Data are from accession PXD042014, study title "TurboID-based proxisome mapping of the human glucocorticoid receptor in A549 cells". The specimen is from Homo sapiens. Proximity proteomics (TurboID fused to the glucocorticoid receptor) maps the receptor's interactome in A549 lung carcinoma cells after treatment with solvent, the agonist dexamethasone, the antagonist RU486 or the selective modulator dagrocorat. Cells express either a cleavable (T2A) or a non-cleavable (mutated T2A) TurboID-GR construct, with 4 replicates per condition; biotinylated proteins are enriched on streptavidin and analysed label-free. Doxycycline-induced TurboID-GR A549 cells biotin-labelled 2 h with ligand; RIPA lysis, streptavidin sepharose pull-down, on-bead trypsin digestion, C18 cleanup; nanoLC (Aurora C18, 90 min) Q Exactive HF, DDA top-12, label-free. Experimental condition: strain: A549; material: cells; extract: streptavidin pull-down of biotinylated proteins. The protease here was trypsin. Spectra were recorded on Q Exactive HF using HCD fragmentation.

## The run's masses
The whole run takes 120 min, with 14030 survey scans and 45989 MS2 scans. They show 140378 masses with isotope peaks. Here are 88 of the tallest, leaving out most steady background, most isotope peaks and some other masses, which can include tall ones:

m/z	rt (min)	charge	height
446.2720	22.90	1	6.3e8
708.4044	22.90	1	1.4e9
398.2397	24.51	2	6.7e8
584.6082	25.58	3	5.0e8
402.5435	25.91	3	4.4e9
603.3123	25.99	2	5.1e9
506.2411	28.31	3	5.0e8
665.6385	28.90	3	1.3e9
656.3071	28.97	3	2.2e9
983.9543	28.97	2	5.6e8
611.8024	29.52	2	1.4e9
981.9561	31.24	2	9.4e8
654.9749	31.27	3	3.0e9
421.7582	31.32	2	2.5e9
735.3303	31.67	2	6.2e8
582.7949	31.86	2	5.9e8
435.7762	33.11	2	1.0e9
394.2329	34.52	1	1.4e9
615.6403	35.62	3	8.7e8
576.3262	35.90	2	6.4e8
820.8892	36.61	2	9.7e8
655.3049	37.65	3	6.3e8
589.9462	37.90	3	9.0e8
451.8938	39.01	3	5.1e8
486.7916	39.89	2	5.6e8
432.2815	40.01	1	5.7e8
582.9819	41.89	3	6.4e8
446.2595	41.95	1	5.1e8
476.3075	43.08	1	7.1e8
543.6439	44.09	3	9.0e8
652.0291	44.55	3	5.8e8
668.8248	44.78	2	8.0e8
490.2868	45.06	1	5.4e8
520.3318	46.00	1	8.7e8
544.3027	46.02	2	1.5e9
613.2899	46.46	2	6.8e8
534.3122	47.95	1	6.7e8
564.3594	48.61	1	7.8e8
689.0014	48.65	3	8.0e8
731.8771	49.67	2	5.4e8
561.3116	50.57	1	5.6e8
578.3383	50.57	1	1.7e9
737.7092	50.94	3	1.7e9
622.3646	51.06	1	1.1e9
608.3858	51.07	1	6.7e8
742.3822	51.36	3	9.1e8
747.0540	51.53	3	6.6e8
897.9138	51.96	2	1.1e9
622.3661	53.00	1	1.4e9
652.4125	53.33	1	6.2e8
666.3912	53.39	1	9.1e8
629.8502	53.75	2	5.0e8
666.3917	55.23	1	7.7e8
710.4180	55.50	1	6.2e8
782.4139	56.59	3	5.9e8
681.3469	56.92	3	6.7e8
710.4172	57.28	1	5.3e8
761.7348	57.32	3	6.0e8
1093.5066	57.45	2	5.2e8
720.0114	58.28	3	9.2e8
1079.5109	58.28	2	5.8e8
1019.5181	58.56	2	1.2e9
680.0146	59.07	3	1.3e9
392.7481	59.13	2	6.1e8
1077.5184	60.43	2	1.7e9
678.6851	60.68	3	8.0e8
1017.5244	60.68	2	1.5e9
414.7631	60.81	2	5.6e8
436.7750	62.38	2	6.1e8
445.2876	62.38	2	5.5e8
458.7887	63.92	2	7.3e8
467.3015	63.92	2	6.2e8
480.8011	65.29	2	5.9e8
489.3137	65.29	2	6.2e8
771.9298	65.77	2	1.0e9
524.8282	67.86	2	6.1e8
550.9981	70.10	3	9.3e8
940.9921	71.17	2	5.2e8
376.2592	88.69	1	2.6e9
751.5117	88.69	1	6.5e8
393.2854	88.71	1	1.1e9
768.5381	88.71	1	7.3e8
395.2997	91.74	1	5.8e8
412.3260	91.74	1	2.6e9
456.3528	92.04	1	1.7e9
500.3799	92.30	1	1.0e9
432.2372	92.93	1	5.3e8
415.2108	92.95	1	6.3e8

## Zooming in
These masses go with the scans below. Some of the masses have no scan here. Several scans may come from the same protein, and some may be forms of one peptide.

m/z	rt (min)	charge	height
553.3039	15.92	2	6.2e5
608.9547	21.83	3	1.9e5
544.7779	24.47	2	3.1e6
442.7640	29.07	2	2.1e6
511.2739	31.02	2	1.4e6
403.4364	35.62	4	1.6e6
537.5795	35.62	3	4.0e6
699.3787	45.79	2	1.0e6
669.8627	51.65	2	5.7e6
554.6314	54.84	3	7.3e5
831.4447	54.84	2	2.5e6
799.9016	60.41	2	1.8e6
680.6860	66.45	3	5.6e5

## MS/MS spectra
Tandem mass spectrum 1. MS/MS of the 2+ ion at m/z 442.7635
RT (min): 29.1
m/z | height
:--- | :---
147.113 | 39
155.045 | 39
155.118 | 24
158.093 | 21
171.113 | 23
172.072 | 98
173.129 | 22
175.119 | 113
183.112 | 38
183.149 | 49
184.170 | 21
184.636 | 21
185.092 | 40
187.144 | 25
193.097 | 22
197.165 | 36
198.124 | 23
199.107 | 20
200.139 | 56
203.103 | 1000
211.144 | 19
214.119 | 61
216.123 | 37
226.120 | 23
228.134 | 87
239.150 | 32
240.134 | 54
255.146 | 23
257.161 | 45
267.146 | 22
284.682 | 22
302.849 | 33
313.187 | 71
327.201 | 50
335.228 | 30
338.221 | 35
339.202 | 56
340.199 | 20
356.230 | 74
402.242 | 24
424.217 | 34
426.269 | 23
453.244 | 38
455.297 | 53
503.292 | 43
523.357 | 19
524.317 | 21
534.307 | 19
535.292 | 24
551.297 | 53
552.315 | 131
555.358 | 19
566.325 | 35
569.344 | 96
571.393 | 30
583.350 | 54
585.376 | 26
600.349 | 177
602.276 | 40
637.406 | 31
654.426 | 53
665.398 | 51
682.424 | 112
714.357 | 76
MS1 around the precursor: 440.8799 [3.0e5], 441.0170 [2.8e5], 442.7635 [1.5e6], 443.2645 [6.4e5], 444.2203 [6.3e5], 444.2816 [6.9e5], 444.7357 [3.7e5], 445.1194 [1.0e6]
Assigned peaks: [(203.103, "y2 +PS"), (257.161, "b2 +KQ"), (356.230, "b3 +V"), (455.297, "b4 +V"), (569.344, "b5 +N"), (682.424, "b6 +I"), (185.092, "y2-H2O"), (239.150, "b2-H2O"), (240.134, "b2-NH3"), (338.221, "b3-H2O"), (339.202, "b3-NH3"), (552.315, "b5-NH3"), (665.398, "b6-NH3"), (654.426, "a6"), (183.149, "internal IP-CO"), (200.139, "internal QV-CO"), (211.144, "internal IP"), (214.119, "internal VN"), (228.134, "internal QV"), (313.187, "internal VVN"), (327.201, "internal QVV"), (426.269, "internal VVNI")]
Putative IDs:
1) KQVVNIPS [95%]
Source protein: Small ribosomal subunit protein uS4 (RPS9, P46781)

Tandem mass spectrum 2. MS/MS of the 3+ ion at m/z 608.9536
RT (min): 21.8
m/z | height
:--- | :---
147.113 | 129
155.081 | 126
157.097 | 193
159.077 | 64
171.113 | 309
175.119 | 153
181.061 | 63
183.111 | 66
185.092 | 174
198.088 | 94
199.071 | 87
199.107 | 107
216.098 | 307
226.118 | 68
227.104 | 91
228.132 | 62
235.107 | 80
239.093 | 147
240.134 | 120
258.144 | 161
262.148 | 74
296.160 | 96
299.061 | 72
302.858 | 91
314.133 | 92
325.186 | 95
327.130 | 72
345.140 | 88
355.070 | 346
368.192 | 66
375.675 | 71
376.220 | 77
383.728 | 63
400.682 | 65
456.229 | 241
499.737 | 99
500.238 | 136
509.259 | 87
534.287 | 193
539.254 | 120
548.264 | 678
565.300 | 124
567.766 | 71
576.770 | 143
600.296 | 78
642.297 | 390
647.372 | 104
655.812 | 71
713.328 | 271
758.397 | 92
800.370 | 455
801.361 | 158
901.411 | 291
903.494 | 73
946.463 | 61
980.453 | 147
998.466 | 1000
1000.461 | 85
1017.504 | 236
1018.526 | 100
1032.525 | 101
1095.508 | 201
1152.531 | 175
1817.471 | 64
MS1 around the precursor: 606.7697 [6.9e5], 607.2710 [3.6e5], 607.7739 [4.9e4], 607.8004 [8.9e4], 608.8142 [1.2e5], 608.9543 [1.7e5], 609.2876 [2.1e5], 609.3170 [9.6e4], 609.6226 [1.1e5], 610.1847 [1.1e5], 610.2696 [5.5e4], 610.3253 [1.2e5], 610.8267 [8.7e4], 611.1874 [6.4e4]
Assigned peaks: [(175.119, "y1 +R"), (262.148, "y2 +S"), (456.229, "y4 +GH"), (642.297, "y6 +GE"), (713.328, "y7 +A"), (800.370, "y8 +S"), (400.682, "y8(2+)"), (901.411, "y9 +T"), (998.466, "y10 +P"), (499.737, "y10(2+)"), (1095.508, "y11 +P"), (548.264, "y11(2+)"), (1152.531, "y12 +G"), (576.770, "y12(2+)"), (655.812, "y14(2+) +GT"), (171.113, "b2 +GL"), (258.144, "b3 +S"), (980.453, "y10-H2O"), (539.254, "y11-H2O(2+)"), (567.766, "y12-H2O(2+)"), (240.134, "b3-H2O"), (368.192, "b4-H2O"), (155.081, "internal GP"), (159.077, "internal GT"), (198.088, "internal SQ-H2O"), (199.107, "internal PT"), (216.098, "internal SQ"), (296.160, "internal PPT"), (327.130, "internal SQE-H2O"), (345.140, "internal SQE")]
Putative IDs:
1) GLSQEGTGPPTSAGEGHSR [99%]
Source protein: E3 ubiquitin-protein ligase RNF213 (RNF213, Q63HN8)
Probably co-isolated: SPEQQLSATQK, 2+, precursor 608.81. Ions: y1 147.113, b2 185.092, b3 314.133, y3 376.220, y5 534.287, y6 647.372, y8 903.494, y9 1032.525

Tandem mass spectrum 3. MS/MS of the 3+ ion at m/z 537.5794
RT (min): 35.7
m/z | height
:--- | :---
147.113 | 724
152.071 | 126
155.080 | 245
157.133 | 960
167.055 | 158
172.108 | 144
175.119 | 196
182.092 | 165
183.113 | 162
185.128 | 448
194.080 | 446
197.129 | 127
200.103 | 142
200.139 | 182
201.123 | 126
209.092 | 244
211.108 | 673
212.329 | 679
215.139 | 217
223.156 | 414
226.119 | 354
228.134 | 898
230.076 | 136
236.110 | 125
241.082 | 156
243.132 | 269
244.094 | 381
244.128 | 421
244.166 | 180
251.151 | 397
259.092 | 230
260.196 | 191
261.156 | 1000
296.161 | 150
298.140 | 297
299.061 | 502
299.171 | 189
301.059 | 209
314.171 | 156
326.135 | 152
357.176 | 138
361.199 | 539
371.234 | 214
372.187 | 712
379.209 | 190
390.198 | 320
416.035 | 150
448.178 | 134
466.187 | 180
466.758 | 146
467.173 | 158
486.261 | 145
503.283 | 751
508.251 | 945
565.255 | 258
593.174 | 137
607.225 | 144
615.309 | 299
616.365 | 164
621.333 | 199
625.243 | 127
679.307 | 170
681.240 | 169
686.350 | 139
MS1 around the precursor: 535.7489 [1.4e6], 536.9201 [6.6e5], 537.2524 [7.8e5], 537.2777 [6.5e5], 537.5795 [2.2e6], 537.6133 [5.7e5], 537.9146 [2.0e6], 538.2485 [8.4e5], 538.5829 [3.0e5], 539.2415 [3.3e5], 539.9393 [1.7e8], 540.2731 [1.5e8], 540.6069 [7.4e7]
Assigned peaks: [(147.113, "y1 +K"), (261.156, "y2 +N"), (390.198, "y3 +E"), (503.283, "y4 +L"), (228.134, "b2 +VQ"), (299.171, "b3 +A"), (565.255, "b5 +LE[Cation:Al]"), (244.128, "y2-NH3"), (372.187, "y3-H2O"), (486.261, "y4-NH3"), (211.108, "b2-NH3"), (200.139, "a2"), (357.176, "internal LEN"), (466.187, "internal QALE[Cation:Al]"), (467.173, "internal ALE[Cation:Al]E")]
Putative IDs:
1) VQALEEANNDLENK + an aluminium ion in place of three protons (+23.958 Da) (site open) [90%]
Source protein: Keratin, type I cytoskeletal 9 (KRT9, P35527) (or a close relative), a common contaminant

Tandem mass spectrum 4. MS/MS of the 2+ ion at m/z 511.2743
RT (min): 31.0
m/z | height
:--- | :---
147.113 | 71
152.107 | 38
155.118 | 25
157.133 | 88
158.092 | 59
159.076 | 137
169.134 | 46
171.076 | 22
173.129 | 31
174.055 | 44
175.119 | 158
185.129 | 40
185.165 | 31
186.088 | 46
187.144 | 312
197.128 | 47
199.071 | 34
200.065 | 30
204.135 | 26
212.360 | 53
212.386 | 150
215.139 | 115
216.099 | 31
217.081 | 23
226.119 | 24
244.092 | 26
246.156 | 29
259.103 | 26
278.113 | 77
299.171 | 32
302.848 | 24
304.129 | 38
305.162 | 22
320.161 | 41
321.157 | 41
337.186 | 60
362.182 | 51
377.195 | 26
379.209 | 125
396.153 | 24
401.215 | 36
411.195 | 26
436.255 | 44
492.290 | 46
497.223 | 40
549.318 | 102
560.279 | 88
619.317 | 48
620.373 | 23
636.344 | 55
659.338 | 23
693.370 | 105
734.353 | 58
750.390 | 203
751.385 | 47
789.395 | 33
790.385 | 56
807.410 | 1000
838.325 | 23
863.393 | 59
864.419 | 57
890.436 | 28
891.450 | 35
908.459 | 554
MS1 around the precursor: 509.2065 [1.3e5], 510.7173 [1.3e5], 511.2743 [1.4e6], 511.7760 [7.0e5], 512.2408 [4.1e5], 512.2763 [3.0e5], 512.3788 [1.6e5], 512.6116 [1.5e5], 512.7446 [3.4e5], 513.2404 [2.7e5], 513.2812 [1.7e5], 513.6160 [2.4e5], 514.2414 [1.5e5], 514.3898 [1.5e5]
Assigned peaks: [(175.119, "y1 +R"), (379.209, "y3 +GF"), (492.290, "y4 +I"), (549.318, "y5 +G"), (636.344, "y6 +S"), (693.370, "y7 +G"), (750.390, "y8 +G"), (807.410, "y9 +G"), (908.459, "y10 +T"), (215.139, "b2 +IT"), (158.092, "y1-NH3"), (305.162, "y2-NH3"), (362.182, "y3-NH3"), (619.317, "y6-NH3"), (789.395, "y9-H2O"), (790.385, "y9-NH3"), (197.128, "b2-H2O"), (187.144, "a2"), (159.076, "internal TG"), (216.099, "internal TGG"), (259.103, "internal GGGS")]
Putative IDs:
1) ITGGGSGIGFR [99%]
Source protein: Peroxisomal 2,4-dienoyl-CoA reductase [(3E)-enoyl-CoA-producing] (DECR2, Q9NUI1)

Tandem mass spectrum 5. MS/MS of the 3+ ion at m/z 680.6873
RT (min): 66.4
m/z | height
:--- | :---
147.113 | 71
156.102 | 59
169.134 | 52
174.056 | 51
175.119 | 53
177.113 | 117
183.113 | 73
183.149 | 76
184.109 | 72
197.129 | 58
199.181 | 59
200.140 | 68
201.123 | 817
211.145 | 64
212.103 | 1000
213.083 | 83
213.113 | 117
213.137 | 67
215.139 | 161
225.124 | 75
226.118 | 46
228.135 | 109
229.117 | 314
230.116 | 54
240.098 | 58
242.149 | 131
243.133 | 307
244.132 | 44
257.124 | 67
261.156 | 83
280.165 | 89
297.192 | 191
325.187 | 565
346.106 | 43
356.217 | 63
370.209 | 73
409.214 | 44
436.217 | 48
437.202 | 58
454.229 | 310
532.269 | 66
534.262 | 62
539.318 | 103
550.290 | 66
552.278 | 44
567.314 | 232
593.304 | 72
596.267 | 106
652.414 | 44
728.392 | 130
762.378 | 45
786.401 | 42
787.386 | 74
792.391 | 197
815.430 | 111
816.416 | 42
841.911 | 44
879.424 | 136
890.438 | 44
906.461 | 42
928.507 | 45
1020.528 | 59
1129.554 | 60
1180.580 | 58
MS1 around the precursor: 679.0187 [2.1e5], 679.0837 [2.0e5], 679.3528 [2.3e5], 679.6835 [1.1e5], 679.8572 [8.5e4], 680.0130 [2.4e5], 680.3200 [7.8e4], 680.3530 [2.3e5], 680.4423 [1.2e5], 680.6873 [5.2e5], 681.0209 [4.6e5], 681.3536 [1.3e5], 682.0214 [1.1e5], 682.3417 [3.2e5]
Assigned peaks: [(147.113, "y1 +K"), (261.156, "y2 +N"), (596.267, "y5 +STM[Oxidation]"), (792.391, "y7 +PV"), (879.424, "y8 +S"), (1129.554, "y10 +HL"), (906.461, "y16(2+)"), (229.117, "b2 +DI"), (890.438, "b16(2+)"), (244.132, "y2-NH3"), (532.269, "y5-CH4SO"), (728.392, "y7-CH4SO"), (928.507, "y9-CH4SO"), (201.123, "a2"), (370.209, "internal LQQ")]
Putative IDs:
1) DILQQVVDHLSPVSTM[Oxidation]NK [90%]
Source protein: Putative pre-mRNA-splicing factor ATP-dependent RNA helicase DHX32 (DHX32, Q7L7V1)

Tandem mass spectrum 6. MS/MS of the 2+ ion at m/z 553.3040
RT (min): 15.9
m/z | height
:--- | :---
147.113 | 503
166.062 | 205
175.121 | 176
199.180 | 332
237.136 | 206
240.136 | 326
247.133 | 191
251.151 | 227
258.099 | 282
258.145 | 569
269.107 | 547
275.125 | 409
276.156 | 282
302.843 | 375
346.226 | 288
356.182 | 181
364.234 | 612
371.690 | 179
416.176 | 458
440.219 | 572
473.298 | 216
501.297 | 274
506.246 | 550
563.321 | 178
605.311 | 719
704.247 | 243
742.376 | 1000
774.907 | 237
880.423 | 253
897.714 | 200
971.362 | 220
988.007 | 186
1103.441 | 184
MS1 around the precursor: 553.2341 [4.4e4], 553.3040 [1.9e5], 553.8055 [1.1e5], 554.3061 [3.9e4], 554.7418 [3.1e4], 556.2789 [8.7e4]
Assigned peaks: [(147.113, "y1 +K"), (276.156, "y2 +E"), (506.246, "y4 +TE"), (605.311, "y5 +V"), (742.376, "y6 +H"), (371.690, "y6(2+)"), (440.219, "y7(2+) +H"), (364.234, "b3 +LLH"), (501.297, "b4 +H"), (251.151, "b4(2+)"), (258.145, "y2-H2O"), (346.226, "b3-H2O"), (199.180, "a2"), (473.298, "a4"), (237.136, "internal HV"), (275.125, "internal HH")]
Putative IDs:
1) LLHHVTEEK [99%]
Source protein: Ribonuclease H2 subunit B (RNASEH2B, Q5TBB1)

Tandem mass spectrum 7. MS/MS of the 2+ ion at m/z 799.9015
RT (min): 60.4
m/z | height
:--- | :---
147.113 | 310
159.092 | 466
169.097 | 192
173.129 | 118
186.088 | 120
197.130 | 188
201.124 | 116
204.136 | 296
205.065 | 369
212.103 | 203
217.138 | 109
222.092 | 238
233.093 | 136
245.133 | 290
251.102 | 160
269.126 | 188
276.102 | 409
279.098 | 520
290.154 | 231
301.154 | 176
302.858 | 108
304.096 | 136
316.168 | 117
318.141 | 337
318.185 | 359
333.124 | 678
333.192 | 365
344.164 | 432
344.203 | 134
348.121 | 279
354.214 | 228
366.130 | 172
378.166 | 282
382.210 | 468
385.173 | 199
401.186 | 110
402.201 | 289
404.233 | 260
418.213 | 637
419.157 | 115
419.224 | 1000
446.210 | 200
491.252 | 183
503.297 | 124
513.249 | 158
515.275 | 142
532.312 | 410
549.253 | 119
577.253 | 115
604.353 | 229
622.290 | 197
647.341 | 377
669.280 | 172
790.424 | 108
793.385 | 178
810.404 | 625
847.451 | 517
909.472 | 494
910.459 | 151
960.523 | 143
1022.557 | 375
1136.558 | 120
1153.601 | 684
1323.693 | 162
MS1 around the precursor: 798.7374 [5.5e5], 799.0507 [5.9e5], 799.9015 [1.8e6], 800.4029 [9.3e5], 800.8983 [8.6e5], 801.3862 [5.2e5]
Assigned peaks: [(147.113, "y1 +K"), (204.136, "y2 +G"), (419.224, "y4 +TN"), (532.312, "y5 +I"), (647.341, "y6 +D"), (810.404, "y7 +Y"), (909.472, "y8 +V"), (1022.557, "y9 +L"), (1153.601, "y10 +M"), (1323.693, "y12 +GI"), (276.102, "b3 +GAM[Oxidation]"), (333.124, "b4 +G"), (446.210, "b5 +I"), (577.253, "b6 +M"), (301.154, "y3-NH3"), (402.201, "y4-NH3"), (793.385, "y7-NH3"), (1136.558, "y10-NH3"), (212.103, "b3-CH4SO"), (269.126, "b4-CH4SO"), (382.210, "b5-CH4SO"), (513.249, "b6-CH4SO"), (418.213, "a5"), (549.253, "a6"), (205.065, "internal M[Oxidation]G"), (217.138, "internal IM-CO"), (245.133, "internal IM"), (251.102, "internal YD-CO"), (279.098, "internal YD"), (344.203, "internal MLV"), (378.166, "internal VYD"), (491.252, "internal LVYD")]
Putative IDs:
1) GAM[Oxidation]GIMLVYDITNGK [99%]
Source protein: Ras-related protein Rab-10 (RAB10, P61026)

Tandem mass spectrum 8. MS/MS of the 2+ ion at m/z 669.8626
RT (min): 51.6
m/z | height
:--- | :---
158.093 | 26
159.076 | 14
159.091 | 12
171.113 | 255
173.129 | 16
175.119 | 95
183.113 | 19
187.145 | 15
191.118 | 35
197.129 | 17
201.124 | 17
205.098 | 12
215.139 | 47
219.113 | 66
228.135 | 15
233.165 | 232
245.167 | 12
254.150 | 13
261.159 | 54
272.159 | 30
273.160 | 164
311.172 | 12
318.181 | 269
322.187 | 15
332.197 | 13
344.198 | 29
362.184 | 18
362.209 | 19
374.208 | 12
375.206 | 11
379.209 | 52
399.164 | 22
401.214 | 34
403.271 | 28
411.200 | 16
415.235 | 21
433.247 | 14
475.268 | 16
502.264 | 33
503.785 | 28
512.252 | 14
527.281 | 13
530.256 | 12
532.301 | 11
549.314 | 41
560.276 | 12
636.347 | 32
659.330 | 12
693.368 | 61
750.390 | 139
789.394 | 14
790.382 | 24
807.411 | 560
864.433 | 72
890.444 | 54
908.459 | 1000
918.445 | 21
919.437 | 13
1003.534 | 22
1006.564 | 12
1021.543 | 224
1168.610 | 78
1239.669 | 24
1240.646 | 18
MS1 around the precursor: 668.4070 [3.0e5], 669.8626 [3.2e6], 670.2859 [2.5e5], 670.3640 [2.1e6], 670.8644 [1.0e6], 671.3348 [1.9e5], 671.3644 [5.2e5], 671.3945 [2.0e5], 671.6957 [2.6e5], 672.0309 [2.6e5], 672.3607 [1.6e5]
Relative to scan 4, the neutral mass is about 317.18 Da heavier. The peaks in common include that scan's y1, y3, y5, y6, y7, y8, y9 and y10.
Assigned peaks: [(175.119, "y1 +R"), (322.187, "y2 +F"), (379.209, "y3 +G"), (549.314, "y5 +GI"), (636.347, "y6 +S"), (693.368, "y7 +G"), (750.390, "y8 +G"), (807.411, "y9 +G"), (908.459, "y10 +T"), (1021.543, "y11 +I"), (1168.610, "y12 +F"), (171.113, "b2 +VA"), (318.181, "b3 +F"), (158.093, "y1-NH3"), (362.184, "y3-NH3"), (475.268, "y4-NH3"), (789.394, "y9-H2O"), (790.382, "y9-NH3"), (890.444, "y10-H2O"), (1003.534, "y11-H2O"), (502.264, "y11-H2O(2+)"), (159.076, "internal TG"), (187.145, "internal IT-CO"), (191.118, "internal AF-CO"), (197.129, "internal IT-H2O"), (205.098, "internal GF"), (215.139, "internal IT"), (219.113, "internal AF"), (228.135, "internal GIG"), (233.165, "internal FI-CO"), (254.150, "internal ITG-H2O"), (261.159, "internal FI"), (272.159, "internal ITG"), (332.197, "internal AFI"), (344.198, "internal FIT-H2O"), (362.209, "internal FIT"), (433.247, "internal AFIT")]
Putative IDs:
1) VAFITGGGSGIGFR [99%]
Source protein: Peroxisomal 2,4-dienoyl-CoA reductase [(3E)-enoyl-CoA-producing] (DECR2, Q9NUI1)

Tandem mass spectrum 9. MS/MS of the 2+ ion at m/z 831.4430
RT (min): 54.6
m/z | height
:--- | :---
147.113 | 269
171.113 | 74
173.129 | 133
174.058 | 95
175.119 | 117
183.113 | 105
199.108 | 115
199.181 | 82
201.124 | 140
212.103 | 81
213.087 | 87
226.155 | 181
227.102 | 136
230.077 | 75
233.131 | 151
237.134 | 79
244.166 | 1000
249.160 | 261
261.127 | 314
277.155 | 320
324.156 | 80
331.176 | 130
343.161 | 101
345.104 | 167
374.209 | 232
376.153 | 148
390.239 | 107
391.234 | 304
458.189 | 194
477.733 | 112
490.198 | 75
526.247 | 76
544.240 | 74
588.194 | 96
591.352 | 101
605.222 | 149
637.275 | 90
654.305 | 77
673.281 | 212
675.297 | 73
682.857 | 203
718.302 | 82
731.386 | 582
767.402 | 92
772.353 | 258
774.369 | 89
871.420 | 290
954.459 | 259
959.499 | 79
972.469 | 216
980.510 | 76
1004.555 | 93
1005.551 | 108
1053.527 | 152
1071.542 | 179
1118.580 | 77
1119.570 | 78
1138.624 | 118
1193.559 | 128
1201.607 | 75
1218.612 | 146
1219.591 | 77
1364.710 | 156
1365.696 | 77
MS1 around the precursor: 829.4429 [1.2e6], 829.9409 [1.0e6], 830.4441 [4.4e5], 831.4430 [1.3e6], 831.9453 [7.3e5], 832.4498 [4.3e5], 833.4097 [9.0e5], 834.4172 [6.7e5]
Assigned peaks: [(147.113, "y1 +K"), (244.166, "y2 +P"), (391.234, "y3 +F"), (591.352, "y5 +TV"), (1138.624, "y10"), (1364.710, "y12 +PE"), (682.857, "y12(2+)"), (731.386, "y13(2+) +P"), (201.124, "b2 +VT"), (972.469, "b9"), (1071.542, "b10 +V"), (226.155, "y2-H2O"), (374.209, "y3-NH3"), (183.113, "b2-H2O"), (954.459, "b9-H2O"), (1053.527, "b10-H2O"), (173.129, "a2"), (171.113, "internal TP-CO"), (199.108, "internal TP"), (227.102, "internal PE"), (324.156, "internal PPE"), (544.240, "internal PPEGY"), (673.281, "internal PPEGYE"), (675.297, "internal PEGYEV")]
Putative IDs:
1) VTPPEGYEVVTVFPK [99%]
Source protein: PDZ and LIM domain protein 1 (PDLIM1, O00151)

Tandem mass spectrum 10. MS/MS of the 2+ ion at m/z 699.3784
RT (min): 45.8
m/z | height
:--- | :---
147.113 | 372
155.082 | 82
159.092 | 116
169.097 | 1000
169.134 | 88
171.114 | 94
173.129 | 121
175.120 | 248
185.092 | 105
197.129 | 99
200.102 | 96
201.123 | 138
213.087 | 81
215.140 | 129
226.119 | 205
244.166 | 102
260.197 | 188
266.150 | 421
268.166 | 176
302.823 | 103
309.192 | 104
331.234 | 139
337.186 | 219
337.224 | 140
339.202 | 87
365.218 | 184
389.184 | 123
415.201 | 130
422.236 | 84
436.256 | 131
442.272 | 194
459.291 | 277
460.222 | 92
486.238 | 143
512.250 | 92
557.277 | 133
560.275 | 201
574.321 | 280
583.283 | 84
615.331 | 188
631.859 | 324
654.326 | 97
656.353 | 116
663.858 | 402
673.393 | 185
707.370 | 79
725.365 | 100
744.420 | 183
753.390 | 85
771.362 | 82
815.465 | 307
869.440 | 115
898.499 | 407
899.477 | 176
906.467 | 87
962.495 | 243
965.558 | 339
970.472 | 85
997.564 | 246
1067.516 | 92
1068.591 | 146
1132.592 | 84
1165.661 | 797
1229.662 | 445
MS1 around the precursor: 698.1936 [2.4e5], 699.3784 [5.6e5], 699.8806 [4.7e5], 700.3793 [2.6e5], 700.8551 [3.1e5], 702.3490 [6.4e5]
Assigned peaks: [(147.113, "y1 +K"), (260.197, "y2 +L"), (331.234, "y3 +A"), (459.291, "y4 +Q"), (574.321, "y5 +D"), (673.393, "y6 +V"), (744.420, "y7 +A"), (815.465, "y8 +A"), (962.495, "y9 +M[Oxidation]"), (1132.592, "y11 +AV"), (1229.662, "y12 +P"), (615.331, "y12(2+)"), (663.858, "y13(2+) +P"), (169.097, "b2 +AP"), (266.150, "b3 +P"), (337.186, "b4 +A"), (436.256, "b5 +V"), (583.283, "b6 +M[Oxidation]"), (654.326, "b7 +A"), (725.365, "b8 +A"), (1067.516, "b11 +VDQ"), (442.272, "y4-NH3"), (656.353, "y6-NH3"), (898.499, "y9-CH4SO"), (997.564, "y10-CH4SO"), (1165.661, "y12-CH4SO"), (631.859, "y13-CH4SO(2+)"), (309.192, "a4"), (171.114, "internal AV"), (200.102, "internal QA"), (268.166, "internal PAV"), (365.218, "internal PPAV"), (389.184, "internal AVM[Oxidation]A"), (415.201, "internal PAVM[Oxidation]"), (486.238, "internal PAVM[Oxidation]A"), (512.250, "internal PPAVM[Oxidation]"), (557.277, "internal PAVM[Oxidation]AA")]
Putative IDs:
1) APPAVM[Oxidation]AAVDQALK [99%]
Source protein: Peroxisomal 2,4-dienoyl-CoA reductase [(3E)-enoyl-CoA-producing] (DECR2, Q9NUI1)

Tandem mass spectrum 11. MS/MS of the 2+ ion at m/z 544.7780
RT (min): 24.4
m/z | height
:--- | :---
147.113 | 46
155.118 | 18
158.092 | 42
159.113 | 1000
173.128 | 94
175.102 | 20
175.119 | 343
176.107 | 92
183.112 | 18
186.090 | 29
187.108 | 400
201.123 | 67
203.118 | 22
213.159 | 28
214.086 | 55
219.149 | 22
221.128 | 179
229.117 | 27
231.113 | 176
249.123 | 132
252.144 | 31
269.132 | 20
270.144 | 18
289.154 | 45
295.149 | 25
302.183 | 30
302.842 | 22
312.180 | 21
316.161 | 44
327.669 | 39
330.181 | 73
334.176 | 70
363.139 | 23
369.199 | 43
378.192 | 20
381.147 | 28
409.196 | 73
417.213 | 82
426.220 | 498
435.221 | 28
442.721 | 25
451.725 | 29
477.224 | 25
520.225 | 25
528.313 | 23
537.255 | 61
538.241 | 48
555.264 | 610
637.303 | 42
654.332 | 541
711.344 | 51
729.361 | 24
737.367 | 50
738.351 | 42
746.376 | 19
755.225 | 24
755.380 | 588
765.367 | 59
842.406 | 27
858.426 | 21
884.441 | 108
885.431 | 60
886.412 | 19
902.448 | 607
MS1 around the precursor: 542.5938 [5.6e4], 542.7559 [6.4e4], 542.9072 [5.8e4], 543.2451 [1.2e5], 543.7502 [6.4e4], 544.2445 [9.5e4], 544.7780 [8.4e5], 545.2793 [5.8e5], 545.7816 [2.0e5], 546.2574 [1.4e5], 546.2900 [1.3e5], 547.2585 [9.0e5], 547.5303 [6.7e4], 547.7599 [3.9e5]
Assigned peaks: [(175.119, "y1 +R"), (312.180, "y2 +H"), (369.199, "y3 +G"), (426.220, "y4 +G"), (555.264, "y5 +E"), (654.332, "y6 +V"), (327.669, "y6(2+)"), (755.380, "y7 +T"), (378.192, "y7(2+)"), (902.448, "y8 +F"), (451.725, "y8(2+)"), (187.108, "b2 +SV"), (334.176, "b3 +F"), (435.221, "b4 +T"), (158.092, "y1-NH3"), (295.149, "y2-NH3"), (409.196, "y4-NH3"), (537.255, "y5-H2O"), (538.241, "y5-NH3"), (269.132, "y5-H2O(2+)"), (637.303, "y6-NH3"), (737.367, "y7-H2O"), (738.351, "y7-NH3"), (884.441, "y8-H2O"), (442.721, "y8-H2O(2+)"), (417.213, "b4-H2O"), (159.113, "a2"), (173.128, "internal TV-CO"), (183.112, "internal TV-H2O"), (201.123, "internal TV"), (221.128, "internal FT-CO"), (229.117, "internal VE"), (231.113, "internal FT-H2O"), (249.123, "internal FT")]
Putative IDs:
1) SVFTVEGGHR [99%]
Source protein: Prohibitin-2 (PHB2, Q99623)

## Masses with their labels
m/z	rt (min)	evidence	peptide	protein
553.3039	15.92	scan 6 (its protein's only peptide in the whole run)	LLHHVTEEK	RNASEH2B (rests on one peptide)
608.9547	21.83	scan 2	GLSQEGTGPPTSAGEGHSR	RNF213
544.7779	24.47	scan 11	SVFTVEGGHR	PHB2
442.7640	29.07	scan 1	KQVVNIPS	RPS9
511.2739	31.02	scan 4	ITGGGSGIGFR	DECR2
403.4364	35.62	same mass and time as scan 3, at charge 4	VQALEEANNDLENK with an aluminium ion in place of three protons (+23.958 Da); the site is not settled	KRT9 (or a close relative), a contaminant
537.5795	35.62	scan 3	VQALEEANNDLENK + an aluminium ion in place of three protons (+23.958 Da) (site open)	KRT9 (or a close relative), a contaminant
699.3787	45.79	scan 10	APPAVM[Oxidation]AAVDQALK	DECR2
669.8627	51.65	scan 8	VAFITGGGSGIGFR	DECR2
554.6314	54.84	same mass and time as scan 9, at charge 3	VTPPEGYEVVTVFPK	PDLIM1
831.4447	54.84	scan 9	VTPPEGYEVVTVFPK	PDLIM1
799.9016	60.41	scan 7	GAM[Oxidation]GIMLVYDITNGK	RAB10
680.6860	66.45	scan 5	DILQQVVDHLSPVSTM[Oxidation]NK	DHX32

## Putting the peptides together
- Scans 4, 8 and 10: 3 peptides of Peroxisomal 2,4-dienoyl-CoA reductase [(3E)-enoyl-CoA-producing] (DECR2, Q9NUI1). These scans cover residues 30-43 and 89-102 of its 292 residues.